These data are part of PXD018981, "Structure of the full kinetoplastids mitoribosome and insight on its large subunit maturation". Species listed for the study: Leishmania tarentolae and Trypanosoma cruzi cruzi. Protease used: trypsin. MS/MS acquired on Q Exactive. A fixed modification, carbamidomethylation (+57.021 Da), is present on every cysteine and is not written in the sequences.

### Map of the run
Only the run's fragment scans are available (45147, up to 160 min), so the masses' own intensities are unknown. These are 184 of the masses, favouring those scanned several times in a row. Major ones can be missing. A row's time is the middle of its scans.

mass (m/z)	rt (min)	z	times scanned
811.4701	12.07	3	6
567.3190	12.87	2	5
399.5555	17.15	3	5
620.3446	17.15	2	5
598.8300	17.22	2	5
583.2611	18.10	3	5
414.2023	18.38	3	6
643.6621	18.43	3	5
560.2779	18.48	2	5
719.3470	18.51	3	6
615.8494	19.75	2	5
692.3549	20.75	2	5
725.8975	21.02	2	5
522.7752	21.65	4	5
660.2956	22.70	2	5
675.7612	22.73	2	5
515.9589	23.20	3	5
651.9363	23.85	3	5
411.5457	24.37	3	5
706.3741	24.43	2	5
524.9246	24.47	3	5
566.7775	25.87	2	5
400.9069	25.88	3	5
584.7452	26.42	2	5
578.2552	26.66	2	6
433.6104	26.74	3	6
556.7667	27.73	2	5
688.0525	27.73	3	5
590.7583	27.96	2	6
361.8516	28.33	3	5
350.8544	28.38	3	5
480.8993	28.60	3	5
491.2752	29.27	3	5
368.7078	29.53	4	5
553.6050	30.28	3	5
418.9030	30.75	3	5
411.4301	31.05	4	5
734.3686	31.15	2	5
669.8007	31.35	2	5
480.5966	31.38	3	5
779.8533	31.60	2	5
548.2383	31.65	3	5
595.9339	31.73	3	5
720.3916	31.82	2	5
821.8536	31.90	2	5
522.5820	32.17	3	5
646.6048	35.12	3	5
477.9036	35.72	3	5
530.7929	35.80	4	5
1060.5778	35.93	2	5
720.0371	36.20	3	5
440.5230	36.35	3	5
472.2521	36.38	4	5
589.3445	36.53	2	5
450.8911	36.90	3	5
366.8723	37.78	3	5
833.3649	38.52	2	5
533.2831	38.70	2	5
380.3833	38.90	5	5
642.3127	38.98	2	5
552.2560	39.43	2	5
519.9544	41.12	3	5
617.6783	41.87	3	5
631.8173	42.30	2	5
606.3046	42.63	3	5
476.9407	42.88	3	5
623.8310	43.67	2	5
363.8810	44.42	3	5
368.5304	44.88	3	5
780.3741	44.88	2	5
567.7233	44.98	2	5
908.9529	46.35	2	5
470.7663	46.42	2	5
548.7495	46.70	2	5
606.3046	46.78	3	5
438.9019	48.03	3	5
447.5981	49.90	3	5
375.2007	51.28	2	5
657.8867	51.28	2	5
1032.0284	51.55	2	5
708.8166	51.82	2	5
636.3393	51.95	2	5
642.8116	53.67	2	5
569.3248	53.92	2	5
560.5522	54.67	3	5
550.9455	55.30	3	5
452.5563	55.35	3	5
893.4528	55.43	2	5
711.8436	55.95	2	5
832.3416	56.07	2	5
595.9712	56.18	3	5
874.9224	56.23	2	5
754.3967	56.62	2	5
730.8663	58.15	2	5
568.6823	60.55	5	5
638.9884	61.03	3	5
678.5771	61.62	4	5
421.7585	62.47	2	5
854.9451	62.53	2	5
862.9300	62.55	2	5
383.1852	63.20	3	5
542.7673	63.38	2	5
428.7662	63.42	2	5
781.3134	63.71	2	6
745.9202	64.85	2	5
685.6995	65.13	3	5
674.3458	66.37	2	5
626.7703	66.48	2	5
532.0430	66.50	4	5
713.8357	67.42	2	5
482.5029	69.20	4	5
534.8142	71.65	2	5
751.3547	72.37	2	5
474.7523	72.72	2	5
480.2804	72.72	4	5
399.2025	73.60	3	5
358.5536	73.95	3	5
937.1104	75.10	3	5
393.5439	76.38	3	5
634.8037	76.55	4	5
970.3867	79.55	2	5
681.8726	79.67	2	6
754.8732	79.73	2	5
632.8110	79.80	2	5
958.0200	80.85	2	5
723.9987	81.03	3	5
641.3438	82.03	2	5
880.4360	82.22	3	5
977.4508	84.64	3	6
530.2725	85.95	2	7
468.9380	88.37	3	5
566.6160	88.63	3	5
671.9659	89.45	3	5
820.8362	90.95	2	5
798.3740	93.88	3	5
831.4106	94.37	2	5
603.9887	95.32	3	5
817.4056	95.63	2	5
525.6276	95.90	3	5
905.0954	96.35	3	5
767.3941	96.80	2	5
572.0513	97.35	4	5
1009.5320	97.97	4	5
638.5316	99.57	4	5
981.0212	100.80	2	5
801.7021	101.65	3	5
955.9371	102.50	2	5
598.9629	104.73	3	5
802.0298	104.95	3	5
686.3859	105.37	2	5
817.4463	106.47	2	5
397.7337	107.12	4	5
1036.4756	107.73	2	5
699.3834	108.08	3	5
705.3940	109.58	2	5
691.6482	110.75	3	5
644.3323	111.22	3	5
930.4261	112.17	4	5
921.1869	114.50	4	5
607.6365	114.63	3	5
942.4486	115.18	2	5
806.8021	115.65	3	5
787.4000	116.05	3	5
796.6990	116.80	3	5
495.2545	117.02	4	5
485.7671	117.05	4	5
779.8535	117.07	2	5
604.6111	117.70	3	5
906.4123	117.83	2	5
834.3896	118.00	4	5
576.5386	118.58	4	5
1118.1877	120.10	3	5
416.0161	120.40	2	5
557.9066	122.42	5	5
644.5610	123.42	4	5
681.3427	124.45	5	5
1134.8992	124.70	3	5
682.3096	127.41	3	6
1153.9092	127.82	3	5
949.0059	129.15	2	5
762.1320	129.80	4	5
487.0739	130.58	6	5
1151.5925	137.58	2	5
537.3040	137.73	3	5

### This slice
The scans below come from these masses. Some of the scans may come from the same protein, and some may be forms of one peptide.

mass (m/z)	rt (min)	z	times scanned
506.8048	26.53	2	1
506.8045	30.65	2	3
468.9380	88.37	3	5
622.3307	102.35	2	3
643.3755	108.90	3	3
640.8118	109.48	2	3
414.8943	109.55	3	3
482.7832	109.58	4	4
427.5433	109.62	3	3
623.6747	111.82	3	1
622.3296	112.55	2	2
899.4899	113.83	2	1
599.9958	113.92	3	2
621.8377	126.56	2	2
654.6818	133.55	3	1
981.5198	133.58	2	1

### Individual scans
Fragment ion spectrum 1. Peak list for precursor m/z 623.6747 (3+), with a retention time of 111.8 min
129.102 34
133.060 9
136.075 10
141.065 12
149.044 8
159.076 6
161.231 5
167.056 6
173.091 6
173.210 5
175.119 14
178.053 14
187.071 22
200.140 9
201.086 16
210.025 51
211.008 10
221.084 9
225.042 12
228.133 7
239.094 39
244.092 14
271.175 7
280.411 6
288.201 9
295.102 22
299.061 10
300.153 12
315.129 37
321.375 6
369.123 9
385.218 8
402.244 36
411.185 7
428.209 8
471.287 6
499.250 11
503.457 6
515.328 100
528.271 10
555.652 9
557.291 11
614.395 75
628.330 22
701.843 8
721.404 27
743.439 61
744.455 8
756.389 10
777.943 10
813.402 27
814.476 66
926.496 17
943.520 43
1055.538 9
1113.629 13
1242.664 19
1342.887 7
Peaks accounted for:
| m/z | ion |
|---|---|
| 175.12 | y1 |
| 288.20 | y2 |
| 402.24 | y3 |
| 515.33 | y4 |
| 614.40 | y5 |
| 743.44 | y6 |
| 814.48 | y7 |
| 943.52 | y8 |
| 1113.63 | y10 |
| 1242.66 | y11 |
| 721.40 | y13++ |
| 777.94 | y14++ |
| 187.07 | b2 |
| 315.13 | b3 |
| 428.21 | b4 |
| 499.25 | b5 |
| 756.39 | b7 |
| 813.40 | b8 |
| 926.50 | b9 |
| 1055.54 | b10 |
| 528.27 | b10++ |
| 271.18 | y2-NH3 |
| 385.22 | y3-NH3 |
| 411.19 | b4-NH3 |
| 159.08 | a2 |
| 173.09 | internal EA-CO |
| 200.14 | internal AK |
| 201.09 | internal EA |
| 228.13 | internal IN |
| 244.09 | internal DQ |
| 300.15 | internal EGI |
Peptide: ADQLAKEGIEAEVINLR
Reliability: 0.99

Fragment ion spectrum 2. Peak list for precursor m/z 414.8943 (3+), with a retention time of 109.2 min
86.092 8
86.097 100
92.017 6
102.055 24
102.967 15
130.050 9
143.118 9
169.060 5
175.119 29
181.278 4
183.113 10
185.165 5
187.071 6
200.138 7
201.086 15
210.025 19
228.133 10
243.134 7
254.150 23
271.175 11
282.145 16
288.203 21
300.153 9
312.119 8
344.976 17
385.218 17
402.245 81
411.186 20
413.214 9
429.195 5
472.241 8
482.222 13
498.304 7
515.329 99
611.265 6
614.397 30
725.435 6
Relative to scan 1, this peptide measures about 626.34 Da lighter. Shared peaks include scan 1's y1, y2, y3, y4 and y5. Shifted by that mass: that scan's b9 to 300.15 (b3 here), b10 to 429.20 (b4 here).
Peaks accounted for:
| m/z | ion |
|---|---|
| 175.12 | y1 |
| 288.20 | y2 |
| 402.25 | y3 |
| 515.33 | y4 |
| 614.40 | y5 |
| 187.07 | b2 |
| 300.15 | b3 |
| 429.20 | b4 |
| 271.18 | y2-NH3 |
| 385.22 | y3-NH3 |
| 498.30 | y4-NH3 |
| 725.44 | y6-H2O |
| 169.06 | b2-H2O |
| 282.15 | b3-H2O |
| 411.19 | b4-H2O |
| 482.22 | b5-H2O |
| 611.27 | b6-H2O |
| 102.06 | a1 |
| 200.14 | internal IN-CO |
| 201.09 | internal EA |
| 228.13 | internal IN |
| 243.13 | internal IE |
| 86.10 | Imm-L/I |
Peptide: EGIEAEVINLR
Reliability: 0.99

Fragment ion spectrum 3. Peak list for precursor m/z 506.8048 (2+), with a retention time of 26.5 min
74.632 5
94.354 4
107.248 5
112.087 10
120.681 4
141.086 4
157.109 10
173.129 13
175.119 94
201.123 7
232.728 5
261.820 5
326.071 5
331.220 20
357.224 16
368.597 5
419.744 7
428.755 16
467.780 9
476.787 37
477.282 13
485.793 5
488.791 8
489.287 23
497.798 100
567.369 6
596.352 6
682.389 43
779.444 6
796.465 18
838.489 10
Peaks accounted for:
| m/z | ion |
|---|---|
| 175.12 | y1 |
| 331.22 | y2 |
| 201.12 | b2 |
| 357.22 | b3 |
| 682.39 | b6 |
| 838.49 | b7 |
| 419.74 | b7++ |
| 157.11 | y1-H2O |
| 173.13 | a2 |
| 497.80 | p-H2O++ |
| 112.09 | Imm-R-NH3 |
Peptide: SLRPLDRR
Reliability: 0.75

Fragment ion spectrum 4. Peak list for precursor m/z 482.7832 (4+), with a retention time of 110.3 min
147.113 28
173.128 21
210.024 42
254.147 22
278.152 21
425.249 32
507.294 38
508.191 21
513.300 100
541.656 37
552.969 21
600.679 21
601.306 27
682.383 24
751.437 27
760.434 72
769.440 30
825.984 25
Peaks accounted for:
| m/z | ion |
|---|---|
| 147.11 | y1 |
| 278.15 | y2 |
| 682.38 | b6 |
| 769.44 | b13++ |
| 513.30 | b13+++ |
| 825.98 | b14++ |
| 760.43 | b13-H2O++ |
| 173.13 | a2 |
Peptide: SLRPLDRRTIIESIMK
Reliability: 0.90

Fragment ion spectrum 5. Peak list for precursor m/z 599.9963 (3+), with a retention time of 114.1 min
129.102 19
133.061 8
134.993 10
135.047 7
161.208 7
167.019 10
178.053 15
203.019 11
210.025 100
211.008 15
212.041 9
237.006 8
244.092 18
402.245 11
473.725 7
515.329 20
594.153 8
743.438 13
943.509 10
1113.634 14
Relative to scan 1, this peptide measures about 71.04 Da lighter. Shared peaks include that scan's y3, y4, y6 and y8. Shifted by that mass: that scan's b3 to 244.09 (b2 here).
Peaks accounted for:
| m/z | ion |
|---|---|
| 402.25 | y3 |
| 515.33 | y4 |
| 743.44 | y6 |
| 943.51 | y8 |
| 244.09 | b2 |
Peptide: DQLAKEGIEAEVINLR
Reliability: 0.90

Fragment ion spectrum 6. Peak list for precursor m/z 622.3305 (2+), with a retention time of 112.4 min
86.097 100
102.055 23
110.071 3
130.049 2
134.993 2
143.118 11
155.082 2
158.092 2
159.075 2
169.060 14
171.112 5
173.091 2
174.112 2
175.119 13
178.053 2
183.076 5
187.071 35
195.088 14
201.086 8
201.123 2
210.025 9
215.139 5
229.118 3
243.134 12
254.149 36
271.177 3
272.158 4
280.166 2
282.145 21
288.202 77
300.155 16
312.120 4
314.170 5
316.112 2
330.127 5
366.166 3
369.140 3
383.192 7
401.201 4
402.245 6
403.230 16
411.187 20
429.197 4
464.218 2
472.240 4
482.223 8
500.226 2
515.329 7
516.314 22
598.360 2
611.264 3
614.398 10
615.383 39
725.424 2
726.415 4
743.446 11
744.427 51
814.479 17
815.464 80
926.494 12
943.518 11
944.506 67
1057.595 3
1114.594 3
Relative to scan 2, this peptide measures about 0.99 Da heavier. Recurring here: that scan's b2, b3, b4, y1 and y2. Moved by the same mass: that scan's y3 to 403.23, y4 to 516.31, y5 to 615.38.
Peaks accounted for:
| m/z | ion |
|---|---|
| 175.12 | y1 |
| 288.20 | y2 |
| 403.23 | y3 |
| 516.31 | y4 |
| 615.38 | y5 |
| 744.43 | y6 |
| 815.46 | y7 |
| 944.51 | y8 |
| 1057.60 | y9 |
| 187.07 | b2 |
| 300.16 | b3 |
| 429.20 | b4 |
| 158.09 | y1-NH3 |
| 271.18 | y2-NH3 |
| 598.36 | y5-NH3 |
| 726.42 | y6-H2O |
| 926.49 | y8-H2O |
| 169.06 | b2-H2O |
| 282.15 | b3-H2O |
| 411.19 | b4-H2O |
| 482.22 | b5-H2O |
| 611.26 | b6-H2O |
| 102.06 | a1 |
| 159.08 | a2 |
| 272.16 | a3 |
| 401.20 | a4 |
| 143.12 | internal GI-CO |
| 171.11 | internal GI |
| 173.09 | internal EA-CO |
| 183.08 | internal EA-H2O |
| 201.09 | internal EA |
| 201.12 | internal EV-CO |
| 215.14 | internal IE-CO |
| 229.12 | internal EV |
| 243.13 | internal IE |
| 312.12 | internal EAE-H2O |
| 314.17 | internal IEA |
| 330.13 | internal EAE |
| 86.10 | Imm-L/I |
Peptide: EGIEAEVIN[Deamidated]LR
Reliability: 0.99

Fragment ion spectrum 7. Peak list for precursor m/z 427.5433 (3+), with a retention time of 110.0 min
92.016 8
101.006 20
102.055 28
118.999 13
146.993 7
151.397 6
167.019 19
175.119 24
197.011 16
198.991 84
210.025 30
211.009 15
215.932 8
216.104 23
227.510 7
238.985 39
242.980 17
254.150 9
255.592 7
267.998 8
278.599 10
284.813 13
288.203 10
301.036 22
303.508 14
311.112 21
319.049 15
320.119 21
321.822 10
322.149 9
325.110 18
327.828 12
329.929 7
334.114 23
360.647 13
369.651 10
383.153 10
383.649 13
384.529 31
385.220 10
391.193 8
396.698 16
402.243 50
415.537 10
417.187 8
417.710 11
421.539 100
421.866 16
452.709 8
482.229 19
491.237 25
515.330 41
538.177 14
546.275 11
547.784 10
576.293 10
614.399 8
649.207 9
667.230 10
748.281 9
Compared with scan 2, this peptide measures about 37.95 Da heavier. The peaks in common include scan 2's y1, y2, y3, y4 and y5.
Peaks accounted for:
| m/z | ion |
|---|---|
| 175.12 | y1 |
| 288.20 | y2 |
| 402.24 | y3 |
| 515.33 | y4 |
| 614.40 | y5 |
| 391.19 | y6++ |
| 491.24 | y8++ |
| 327.83 | y8+++ |
| 547.78 | y9++ |
| 576.29 | y10++ |
| 384.53 | y10+++ |
| 667.23 | b6 |
| 385.22 | y3-NH3 |
| 417.71 | y7-H2O++ |
| 482.23 | b5-H2O |
| 649.21 | b6-H2O |
| 748.28 | b7-H2O |
| 102.06 | a1 |
| 421.54 | p-H2O+++ |
| 421.87 | p-NH3+++ |
Peptide: EGIEAEVINLR with a calcium ion in place of two protons (+37.947 Da) (unlocalised)
Reliability: 0.90

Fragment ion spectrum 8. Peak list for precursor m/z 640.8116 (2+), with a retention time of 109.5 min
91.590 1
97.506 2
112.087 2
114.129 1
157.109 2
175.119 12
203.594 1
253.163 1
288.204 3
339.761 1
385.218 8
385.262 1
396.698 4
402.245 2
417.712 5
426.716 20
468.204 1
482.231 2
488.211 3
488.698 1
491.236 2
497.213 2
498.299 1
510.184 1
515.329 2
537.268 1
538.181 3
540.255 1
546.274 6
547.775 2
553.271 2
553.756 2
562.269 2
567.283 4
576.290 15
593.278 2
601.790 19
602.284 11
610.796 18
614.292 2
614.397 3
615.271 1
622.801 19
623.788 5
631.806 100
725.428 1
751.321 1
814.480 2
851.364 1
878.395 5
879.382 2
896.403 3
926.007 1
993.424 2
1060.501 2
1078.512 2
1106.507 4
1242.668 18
Peaks accounted for: nothing assigned
Peptide: unassigned

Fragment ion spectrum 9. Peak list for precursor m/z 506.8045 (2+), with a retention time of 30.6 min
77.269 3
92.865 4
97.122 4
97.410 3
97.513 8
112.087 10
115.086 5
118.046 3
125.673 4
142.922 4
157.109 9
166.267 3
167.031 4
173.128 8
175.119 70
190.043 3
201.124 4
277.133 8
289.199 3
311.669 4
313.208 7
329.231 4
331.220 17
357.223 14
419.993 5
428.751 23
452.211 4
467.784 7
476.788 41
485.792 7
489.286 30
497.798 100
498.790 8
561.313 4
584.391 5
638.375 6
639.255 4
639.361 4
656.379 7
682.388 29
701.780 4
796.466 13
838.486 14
Peaks accounted for:
| m/z | ion |
|---|---|
| 175.12 | y1 |
| 331.22 | y2 |
| 656.38 | y5 |
| 201.12 | b2 |
| 357.22 | b3 |
| 682.39 | b6 |
| 838.49 | b7 |
| 157.11 | y1-H2O |
| 313.21 | y2-H2O |
| 638.38 | y5-H2O |
| 639.36 | y5-NH3 |
| 173.13 | a2 |
| 329.23 | a3 |
| 497.80 | p-H2O++ |
| 112.09 | Imm-R-NH3 |
Peptide: SLRPLDRR
Reliability: 0.30

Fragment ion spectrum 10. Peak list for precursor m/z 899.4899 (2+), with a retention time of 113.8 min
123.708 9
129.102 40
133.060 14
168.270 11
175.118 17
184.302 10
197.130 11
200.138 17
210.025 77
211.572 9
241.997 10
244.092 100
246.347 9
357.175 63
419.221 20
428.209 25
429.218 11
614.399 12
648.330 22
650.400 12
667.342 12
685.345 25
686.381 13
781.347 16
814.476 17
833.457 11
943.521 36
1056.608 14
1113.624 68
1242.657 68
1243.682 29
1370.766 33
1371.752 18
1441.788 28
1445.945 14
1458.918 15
Compared with scan 1, the neutral mass is about 71.04 Da lighter. Recurring here: that scan's y1, y5, y7, y8, y10 and y11. Shifted by that mass: scan 1's b3 to 244.09 (b2 here), b4 to 357.18 (b3 here), b5 to 428.21 (b4 here), b7 to 685.35 (b6 here).
Peaks accounted for:
| m/z | ion |
|---|---|
| 175.12 | y1 |
| 614.40 | y5 |
| 814.48 | y7 |
| 943.52 | y8 |
| 1056.61 | y9 |
| 1113.62 | y10 |
| 1242.66 | y11 |
| 1370.77 | y12 |
| 1441.79 | y13 |
| 244.09 | b2 |
| 357.18 | b3 |
| 428.21 | b4 |
| 685.35 | b6 |
| 833.46 | y15-NH3++ |
| 667.34 | b6-H2O |
| 419.22 | b8-H2O++ |
| 200.14 | internal AK |
Peptide: DQLAKEGIEAEVINLR
Reliability: 0.99

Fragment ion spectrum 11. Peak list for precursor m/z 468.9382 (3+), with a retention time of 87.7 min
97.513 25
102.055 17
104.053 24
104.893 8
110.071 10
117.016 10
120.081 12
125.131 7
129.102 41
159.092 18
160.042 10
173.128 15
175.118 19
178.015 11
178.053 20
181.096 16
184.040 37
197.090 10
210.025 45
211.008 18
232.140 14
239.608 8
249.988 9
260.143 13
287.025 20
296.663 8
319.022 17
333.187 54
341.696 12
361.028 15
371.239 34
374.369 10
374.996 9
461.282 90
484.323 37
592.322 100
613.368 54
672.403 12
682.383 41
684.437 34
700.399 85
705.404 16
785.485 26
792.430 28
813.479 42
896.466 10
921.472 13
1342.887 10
Peaks accounted for:
| m/z | ion |
|---|---|
| 175.12 | y1 |
| 232.14 | y2 |
| 333.19 | y3 |
| 461.28 | y4 |
| 592.32 | y5 |
| 296.66 | y5++ |
| 705.40 | y6 |
| 792.43 | y7 |
| 921.47 | y8 |
| 371.24 | b3 |
| 484.32 | b4 |
| 613.37 | b5 |
| 700.40 | b6 |
| 813.48 | b7 |
| 682.38 | b6-H2O |
| 341.70 | b6-H2O++ |
| 672.40 | a6 |
| 785.49 | a7 |
| 260.14 | internal MK |
| 102.06 | Imm-E |
| 104.05 | Imm-M |
Peptide: RTIIESIMKTGR
Reliability: 0.99

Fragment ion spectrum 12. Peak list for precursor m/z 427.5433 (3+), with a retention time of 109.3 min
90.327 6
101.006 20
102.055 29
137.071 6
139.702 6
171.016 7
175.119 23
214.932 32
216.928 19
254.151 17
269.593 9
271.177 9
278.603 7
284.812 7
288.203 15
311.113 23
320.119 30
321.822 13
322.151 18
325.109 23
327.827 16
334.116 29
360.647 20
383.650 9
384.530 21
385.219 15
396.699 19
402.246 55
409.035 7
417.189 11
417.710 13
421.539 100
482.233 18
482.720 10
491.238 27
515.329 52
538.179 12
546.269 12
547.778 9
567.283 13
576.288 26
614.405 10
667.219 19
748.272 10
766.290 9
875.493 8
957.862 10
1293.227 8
The same precursor as scan 7. A modification may sit on another residue here, which would move the fragments between the two sites. The peaks in common include scan 7's y3, y4, y5, y8++, y8+++, y9++, y10++ and y10+++.
Peaks accounted for:
| m/z | ion |
|---|---|
| 175.12 | y1 |
| 288.20 | y2 |
| 402.25 | y3 |
| 515.33 | y4 |
| 614.41 | y5 |
| 491.24 | y8++ |
| 327.83 | y8+++ |
| 547.78 | y9++ |
| 576.29 | y10++ |
| 384.53 | y10+++ |
| 538.18 | b5 |
| 667.22 | b6 |
| 766.29 | b7 |
| 271.18 | y2-NH3 |
| 385.22 | y3-NH3 |
| 482.23 | y8-H2O++ |
| 482.72 | y8-NH3++ |
| 567.28 | y10-H2O++ |
| 748.27 | b7-H2O |
| 102.06 | a1 |
| 421.54 | p-H2O+++ |
Peptide: EGIEAEVINLR and a calcium ion in place of two protons (+37.947 Da), position not fixed by the fragments
Reliability: 0.90

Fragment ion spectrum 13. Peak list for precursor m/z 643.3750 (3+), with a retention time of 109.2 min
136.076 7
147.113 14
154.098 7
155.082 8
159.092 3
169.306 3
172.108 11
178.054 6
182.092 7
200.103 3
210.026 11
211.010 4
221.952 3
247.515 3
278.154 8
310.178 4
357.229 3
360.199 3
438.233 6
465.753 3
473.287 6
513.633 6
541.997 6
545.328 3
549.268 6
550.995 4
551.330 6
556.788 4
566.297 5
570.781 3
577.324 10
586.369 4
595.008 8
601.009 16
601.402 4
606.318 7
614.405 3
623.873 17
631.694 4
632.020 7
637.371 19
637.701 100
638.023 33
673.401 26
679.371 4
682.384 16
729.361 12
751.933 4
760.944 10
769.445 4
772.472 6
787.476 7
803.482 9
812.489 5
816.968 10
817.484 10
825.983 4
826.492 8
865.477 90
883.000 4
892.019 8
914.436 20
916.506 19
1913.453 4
The same neutral mass as scan 4, in a different charge state. The peaks in common include scan 4's b6, b13++, b14++, y1 and y2.
Peaks accounted for:
| m/z | ion |
|---|---|
| 147.11 | y1 |
| 278.15 | y2 |
| 623.87 | y10++ |
| 357.23 | b3 |
| 682.38 | b6 |
| 769.45 | b13++ |
| 825.98 | b14++ |
| 916.51 | y8-H2O |
| 760.94 | b13-NH3++ |
| 816.97 | b14-H2O++ |
| 817.48 | b14-NH3++ |
| 883.00 | b15-NH3++ |
| 637.37 | p-H2O+++ |
| 637.70 | p-NH3+++ |
| 826.49 | b14++ iso1 |
Peptide: SLRPLDRRTIIESIMK
Reliability: 0.90
Another precursor seems to contribute: QAPFKRENWVSLIQGR, charge 3, m/z 643.69; its peaks: b2 200.10, y3 360.20, y4 473.29, y5 586.37, y6 673.40, y7 772.47

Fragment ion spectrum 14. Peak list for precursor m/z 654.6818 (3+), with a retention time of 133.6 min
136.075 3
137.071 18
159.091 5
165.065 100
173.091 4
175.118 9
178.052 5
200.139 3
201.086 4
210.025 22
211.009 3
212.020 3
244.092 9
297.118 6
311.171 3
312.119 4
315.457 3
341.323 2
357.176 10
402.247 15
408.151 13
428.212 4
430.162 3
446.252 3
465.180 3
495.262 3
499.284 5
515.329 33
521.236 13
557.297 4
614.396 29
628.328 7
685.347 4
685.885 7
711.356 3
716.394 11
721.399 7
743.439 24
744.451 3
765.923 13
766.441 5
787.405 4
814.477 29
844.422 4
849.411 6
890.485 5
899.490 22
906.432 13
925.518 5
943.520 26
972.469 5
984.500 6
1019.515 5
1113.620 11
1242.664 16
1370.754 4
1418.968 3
Peaks accounted for: nothing assigned
Peptide: no peptide assigned

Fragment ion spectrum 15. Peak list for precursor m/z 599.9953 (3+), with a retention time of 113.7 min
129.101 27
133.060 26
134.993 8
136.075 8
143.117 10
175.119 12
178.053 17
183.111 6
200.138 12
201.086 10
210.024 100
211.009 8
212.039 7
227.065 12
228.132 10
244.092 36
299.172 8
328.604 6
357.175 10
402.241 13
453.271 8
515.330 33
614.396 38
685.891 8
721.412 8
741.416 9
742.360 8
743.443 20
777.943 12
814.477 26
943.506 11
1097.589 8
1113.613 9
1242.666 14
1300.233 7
The same neutral mass as scan 10, at another charge and at about the same time. Recurring here: that scan's b2, b3, y1, y5, y7, y8, y10 and y11.
Peaks accounted for:
| m/z | ion |
|---|---|
| 175.12 | y1 |
| 402.24 | y3 |
| 515.33 | y4 |
| 614.40 | y5 |
| 743.44 | y6 |
| 814.48 | y7 |
| 943.51 | y8 |
| 1113.61 | y10 |
| 1242.67 | y11 |
| 685.89 | y12++ |
| 721.41 | y13++ |
| 777.94 | y14++ |
| 244.09 | b2 |
| 357.18 | b3 |
| 742.36 | b7 |
| 227.07 | b2-NH3 |
| 200.14 | internal AK |
| 201.09 | internal EA |
| 228.13 | internal IN |
Peptide: DQLAKEGIEAEVINLR
Reliability: 0.99

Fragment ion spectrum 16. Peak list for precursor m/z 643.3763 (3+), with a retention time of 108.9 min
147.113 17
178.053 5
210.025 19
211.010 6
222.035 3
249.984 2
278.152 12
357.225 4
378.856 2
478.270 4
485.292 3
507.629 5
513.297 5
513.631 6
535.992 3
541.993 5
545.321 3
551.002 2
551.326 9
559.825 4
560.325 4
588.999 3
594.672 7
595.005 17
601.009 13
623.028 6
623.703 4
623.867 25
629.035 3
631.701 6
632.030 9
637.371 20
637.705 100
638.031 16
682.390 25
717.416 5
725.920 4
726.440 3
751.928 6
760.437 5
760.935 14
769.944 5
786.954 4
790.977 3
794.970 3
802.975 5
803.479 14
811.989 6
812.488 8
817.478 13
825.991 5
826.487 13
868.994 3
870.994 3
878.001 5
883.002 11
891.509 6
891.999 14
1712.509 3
The same neutral mass as scan 4, at another charge. Recurring here: that scan's b6, b14++, y1 and y2.
Peaks accounted for:
| m/z | ion |
|---|---|
| 147.11 | y1 |
| 278.15 | y2 |
| 478.27 | y4 |
| 623.87 | y10++ |
| 357.23 | b3 |
| 682.39 | b6 |
| 725.92 | b12++ |
| 825.99 | b14++ |
| 891.51 | b15++ |
| 717.42 | b12-NH3++ |
| 760.44 | b13-H2O++ |
| 760.94 | b13-NH3++ |
| 817.48 | b14-NH3++ |
| 883.00 | b15-NH3++ |
| 637.37 | p-H2O+++ |
| 637.71 | p-NH3+++ |
Peptide: SLRPLDRRTIIESIMK
Reliability: 0.90

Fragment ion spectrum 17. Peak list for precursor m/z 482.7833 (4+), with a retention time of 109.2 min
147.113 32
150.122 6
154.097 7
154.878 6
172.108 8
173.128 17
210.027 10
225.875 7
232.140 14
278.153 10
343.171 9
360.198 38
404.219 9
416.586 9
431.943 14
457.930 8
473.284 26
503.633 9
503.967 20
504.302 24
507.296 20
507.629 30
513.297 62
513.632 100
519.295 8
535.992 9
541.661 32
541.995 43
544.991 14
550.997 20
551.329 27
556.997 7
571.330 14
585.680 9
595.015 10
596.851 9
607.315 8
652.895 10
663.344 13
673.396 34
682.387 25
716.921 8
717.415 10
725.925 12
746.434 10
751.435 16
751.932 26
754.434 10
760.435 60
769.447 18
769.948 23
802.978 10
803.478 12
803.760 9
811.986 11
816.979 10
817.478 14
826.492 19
Same precursor as scan 4. The peaks in common include that scan's b6, b13++, b13+++, y1 and y2.
Peaks accounted for:
| m/z | ion |
|---|---|
| 147.11 | y1 |
| 278.15 | y2 |
| 607.32 | y5 |
| 682.39 | b6 |
| 725.93 | b12++ |
| 769.45 | b13++ |
| 513.30 | b13+++ |
| 551.00 | b14+++ |
| 652.90 | b11-NH3++ |
| 716.92 | b12-H2O++ |
| 717.42 | b12-NH3++ |
| 760.44 | b13-H2O++ |
| 816.98 | b14-H2O++ |
| 817.48 | b14-NH3++ |
| 173.13 | a2 |
| 513.63 | b13+++ iso1 |
| 551.33 | b14+++ iso1 |
| 769.95 | b13++ iso1 |
Peptide: SLRPLDRRTIIESIMK
Reliability: 0.90

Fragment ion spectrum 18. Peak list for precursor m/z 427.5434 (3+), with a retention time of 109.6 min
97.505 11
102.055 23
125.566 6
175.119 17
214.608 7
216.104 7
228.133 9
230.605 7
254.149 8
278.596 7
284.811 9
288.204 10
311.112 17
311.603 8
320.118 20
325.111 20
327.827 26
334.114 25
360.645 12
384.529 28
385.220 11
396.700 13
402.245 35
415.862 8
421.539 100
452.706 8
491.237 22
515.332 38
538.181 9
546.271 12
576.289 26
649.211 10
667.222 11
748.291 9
The same precursor as scan 7 and at about the same time. A modification may sit on another residue here, which would move the fragments between the two sites. Recurring here: scan 7's y1, y2, y3, y4, y8++, y8+++, y10++ and y10+++.
Peaks accounted for:
| m/z | ion |
|---|---|
| 175.12 | y1 |
| 288.20 | y2 |
| 402.25 | y3 |
| 515.33 | y4 |
| 491.24 | y8++ |
| 327.83 | y8+++ |
| 576.29 | y10++ |
| 384.53 | y10+++ |
| 538.18 | b5 |
| 667.22 | b6 |
| 385.22 | y3-NH3 |
| 649.21 | b6-H2O |
| 102.06 | a1 |
| 421.54 | p-H2O+++ |
| 228.13 | internal IN |
Peptide: EGIEAEVINLR plus a calcium ion in place of two protons (+37.947 Da), site not determined
Reliability: 0.90

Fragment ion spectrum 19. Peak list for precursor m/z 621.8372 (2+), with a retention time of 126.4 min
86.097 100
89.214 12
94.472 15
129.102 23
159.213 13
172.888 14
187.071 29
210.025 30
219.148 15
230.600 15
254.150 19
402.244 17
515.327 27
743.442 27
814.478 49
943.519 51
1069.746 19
Same neutral mass as scan 2, at another charge, but 17 min later. Shared peaks include scan 2's b2, y3 and y4.
Peaks accounted for:
| m/z | ion |
|---|---|
| 402.24 | y3 |
| 515.33 | y4 |
| 743.44 | y6 |
| 814.48 | y7 |
| 943.52 | y8 |
| 187.07 | b2 |
| 86.10 | Imm-L/I |
Peptide: EGIEAEVINLR
Reliability: 0.99

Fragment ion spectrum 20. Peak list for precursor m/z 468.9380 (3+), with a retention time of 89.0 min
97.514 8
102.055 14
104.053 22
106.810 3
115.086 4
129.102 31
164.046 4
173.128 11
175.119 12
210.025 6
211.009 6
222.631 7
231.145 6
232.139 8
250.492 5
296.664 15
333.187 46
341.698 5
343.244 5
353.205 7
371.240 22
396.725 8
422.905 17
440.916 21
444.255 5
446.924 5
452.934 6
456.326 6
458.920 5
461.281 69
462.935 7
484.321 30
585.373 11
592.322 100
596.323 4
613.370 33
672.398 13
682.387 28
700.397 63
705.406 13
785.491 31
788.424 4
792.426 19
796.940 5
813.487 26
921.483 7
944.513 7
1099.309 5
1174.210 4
The same precursor as scan 11. Shared peaks include scan 11's y2, y3, y4, y5, y5++, y6, y7 and y8.
Peaks accounted for:
| m/z | ion |
|---|---|
| 175.12 | y1 |
| 232.14 | y2 |
| 333.19 | y3 |
| 461.28 | y4 |
| 231.15 | y4++ |
| 592.32 | y5 |
| 296.66 | y5++ |
| 705.41 | y6 |
| 353.21 | y6++ |
| 792.43 | y7 |
| 396.73 | y7++ |
| 921.48 | y8 |
| 371.24 | b3 |
| 484.32 | b4 |
| 613.37 | b5 |
| 700.40 | b6 |
| 813.49 | b7 |
| 944.51 | b8 |
| 444.26 | y4-NH3 |
| 222.63 | y4-NH3++ |
| 682.39 | b6-H2O |
| 341.70 | b6-H2O++ |
| 343.24 | a3 |
| 456.33 | a4 |
| 585.37 | a5 |
| 672.40 | a6 |
| 785.49 | a7 |
| 462.94 | p-H2O+++ |
| 102.06 | Imm-E |
| 104.05 | Imm-M |
Peptide: RTIIESIMKTGR
Reliability: 0.99

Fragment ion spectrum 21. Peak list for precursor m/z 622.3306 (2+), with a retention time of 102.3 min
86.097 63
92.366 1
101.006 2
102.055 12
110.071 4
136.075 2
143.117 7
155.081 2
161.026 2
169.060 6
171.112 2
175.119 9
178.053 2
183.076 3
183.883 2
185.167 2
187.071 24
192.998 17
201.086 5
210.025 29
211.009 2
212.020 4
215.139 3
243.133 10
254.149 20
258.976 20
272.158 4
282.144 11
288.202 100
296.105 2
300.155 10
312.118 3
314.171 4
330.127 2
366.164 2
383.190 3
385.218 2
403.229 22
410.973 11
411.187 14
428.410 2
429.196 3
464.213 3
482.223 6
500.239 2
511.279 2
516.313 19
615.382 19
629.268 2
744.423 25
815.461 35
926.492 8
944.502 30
The same precursor as scan 6, but 10 min earlier. Shared peaks include that scan's y1, y2, y3, y4, y5, y6, y7 and y8.
Peaks accounted for:
| m/z | ion |
|---|---|
| 175.12 | y1 |
| 288.20 | y2 |
| 403.23 | y3 |
| 516.31 | y4 |
| 615.38 | y5 |
| 744.42 | y6 |
| 815.46 | y7 |
| 944.50 | y8 |
| 187.07 | b2 |
| 300.16 | b3 |
| 429.20 | b4 |
| 500.24 | b5 |
| 385.22 | y3-H2O |
| 926.49 | y8-H2O |
| 169.06 | b2-H2O |
| 282.14 | b3-H2O |
| 411.19 | b4-H2O |
| 482.22 | b5-H2O |
| 102.06 | a1 |
| 272.16 | a3 |
| 143.12 | internal GI-CO |
| 171.11 | internal GI |
| 183.08 | internal EA-H2O |
| 201.09 | internal EA |
| 215.14 | internal IE-CO |
| 243.13 | internal IE |
| 312.12 | internal EAE-H2O |
| 314.17 | internal IEA |
| 330.13 | internal EAE |
| 86.10 | Imm-L/I |
Peptide: EGIEAEVIN[Deamidated]LR
Reliability: 0.99

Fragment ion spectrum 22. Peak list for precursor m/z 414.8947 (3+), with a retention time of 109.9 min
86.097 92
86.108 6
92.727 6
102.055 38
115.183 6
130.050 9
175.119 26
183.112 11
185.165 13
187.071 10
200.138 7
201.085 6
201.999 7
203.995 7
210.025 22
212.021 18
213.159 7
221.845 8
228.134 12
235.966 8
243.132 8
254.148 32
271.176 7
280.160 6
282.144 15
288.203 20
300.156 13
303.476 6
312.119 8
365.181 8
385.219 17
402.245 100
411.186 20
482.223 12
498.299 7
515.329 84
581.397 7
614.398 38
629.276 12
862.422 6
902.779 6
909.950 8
Same precursor as scan 2. Shared peaks include scan 2's b2, b3, y1, y2, y3, y4 and y5.
Peaks accounted for:
| m/z | ion |
|---|---|
| 175.12 | y1 |
| 288.20 | y2 |
| 402.25 | y3 |
| 515.33 | y4 |
| 614.40 | y5 |
| 187.07 | b2 |
| 300.16 | b3 |
| 629.28 | b6 |
| 271.18 | y2-NH3 |
| 385.22 | y3-NH3 |
| 498.30 | y4-NH3 |
| 282.14 | b3-H2O |
| 411.19 | b4-H2O |
| 482.22 | b5-H2O |
| 102.06 | a1 |
| 185.17 | internal VI-CO |
| 200.14 | internal IN-CO |
| 201.09 | internal EA |
| 213.16 | internal VI |
| 228.13 | internal IN |
| 243.13 | internal IE |
| 86.10 | Imm-L/I |
Peptide: EGIEAEVINLR
Reliability: 0.99

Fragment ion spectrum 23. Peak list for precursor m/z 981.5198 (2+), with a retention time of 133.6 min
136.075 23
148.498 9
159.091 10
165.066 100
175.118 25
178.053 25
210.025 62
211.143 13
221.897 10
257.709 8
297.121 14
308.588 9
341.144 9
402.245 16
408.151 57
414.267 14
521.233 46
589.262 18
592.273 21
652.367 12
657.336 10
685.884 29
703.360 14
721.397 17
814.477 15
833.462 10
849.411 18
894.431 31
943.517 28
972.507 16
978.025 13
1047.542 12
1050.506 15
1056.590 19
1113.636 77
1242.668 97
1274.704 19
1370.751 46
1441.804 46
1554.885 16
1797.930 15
Against scan 1, the neutral mass is about 93.02 Da heavier. Recurring here: scan 1's y1, y3, y7, y8, y10, y11 and y13++. Shifted by that mass: scan 1's b3 to 408.15 (b4 here), b4 to 521.23 (b5 here), b5 to 592.27 (b6 here), b7 to 849.41 (b8 here).
Peaks accounted for:
| m/z | ion |
|---|---|
| 175.12 | y1 |
| 402.25 | y3 |
| 814.48 | y7 |
| 943.52 | y8 |
| 1056.59 | y9 |
| 1113.64 | y10 |
| 1242.67 | y11 |
| 1370.75 | y12 |
| 685.88 | y12++ |
| 1441.80 | y13 |
| 721.40 | y13++ |
| 1554.89 | y14 |
| 408.15 | b4 |
| 521.23 | b5 |
| 592.27 | b6 |
| 849.41 | b8 |
| 833.46 | y15-NH3++ |
| 972.51 | p-H2O++ |
Peptide: AADQLAKEGIEAEVINLR with a sodium ion in place of a proton (+21.982 Da) (unlocalised)
Reliability: 0.90

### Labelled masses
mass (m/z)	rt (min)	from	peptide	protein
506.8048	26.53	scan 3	SLRPLDRR (uncertain)	Pyruvate dehydrogenase E1 component subunit beta (A0A2V2XA32), if the peptide is right
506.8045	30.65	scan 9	SLRPLDRR (only a guess)	Pyruvate dehydrogenase E1 component subunit beta (A0A2V2XA32), if the peptide is right
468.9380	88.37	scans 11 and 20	RTIIESIMKTGR	Pyruvate dehydrogenase E1 component subunit beta (A0A2V2XA32)
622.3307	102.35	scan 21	EGIEAEVIN[Deamidated]LR	Pyruvate dehydrogenase E1 component subunit beta (A0A2V2XA32)
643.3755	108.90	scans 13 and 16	SLRPLDRRTIIESIMK	Pyruvate dehydrogenase E1 component subunit beta (A0A2V2XA32)
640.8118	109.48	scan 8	unknown	-
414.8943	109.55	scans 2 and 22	EGIEAEVINLR	Pyruvate dehydrogenase E1 component subunit beta (A0A2V2XA32)
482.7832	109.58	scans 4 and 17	SLRPLDRRTIIESIMK	Pyruvate dehydrogenase E1 component subunit beta (A0A2V2XA32)
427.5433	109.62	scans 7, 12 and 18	EGIEAEVINLR, carrying a calcium ion in place of two protons (+37.947 Da) at an undetermined site	Pyruvate dehydrogenase E1 component subunit beta (A0A2V2XA32)
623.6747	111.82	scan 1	ADQLAKEGIEAEVINLR	Pyruvate dehydrogenase E1 component subunit beta (A0A2V2XA32)
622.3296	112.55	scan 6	EGIEAEVIN[Deamidated]LR	Pyruvate dehydrogenase E1 component subunit beta (A0A2V2XA32)
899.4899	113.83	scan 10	DQLAKEGIEAEVINLR	Pyruvate dehydrogenase E1 component subunit beta (A0A2V2XA32)
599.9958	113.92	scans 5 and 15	DQLAKEGIEAEVINLR	Pyruvate dehydrogenase E1 component subunit beta (A0A2V2XA32)
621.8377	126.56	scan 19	EGIEAEVINLR	Pyruvate dehydrogenase E1 component subunit beta (A0A2V2XA32)
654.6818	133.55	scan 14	unknown	-
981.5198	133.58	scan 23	AADQLAKEGIEAEVINLR and a sodium ion in place of a proton (+21.982 Da), position not fixed by the fragments	Pyruvate dehydrogenase E1 component subunit beta (A0A2V2XA32)

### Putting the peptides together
- Scans 1, 2, 4, 5, 6, 7, 10, 11, 12, 13, 15, 16, 17, 18, 19, 20, 21, 22 and 23: 6 peptides of Pyruvate dehydrogenase E1 component subunit beta (C3747_20g79, A0A2V2XA32, Trypanosoma cruzi). These scans cover residues 241-277 of its 347 residues. Scans 3 and 9 may belong here too.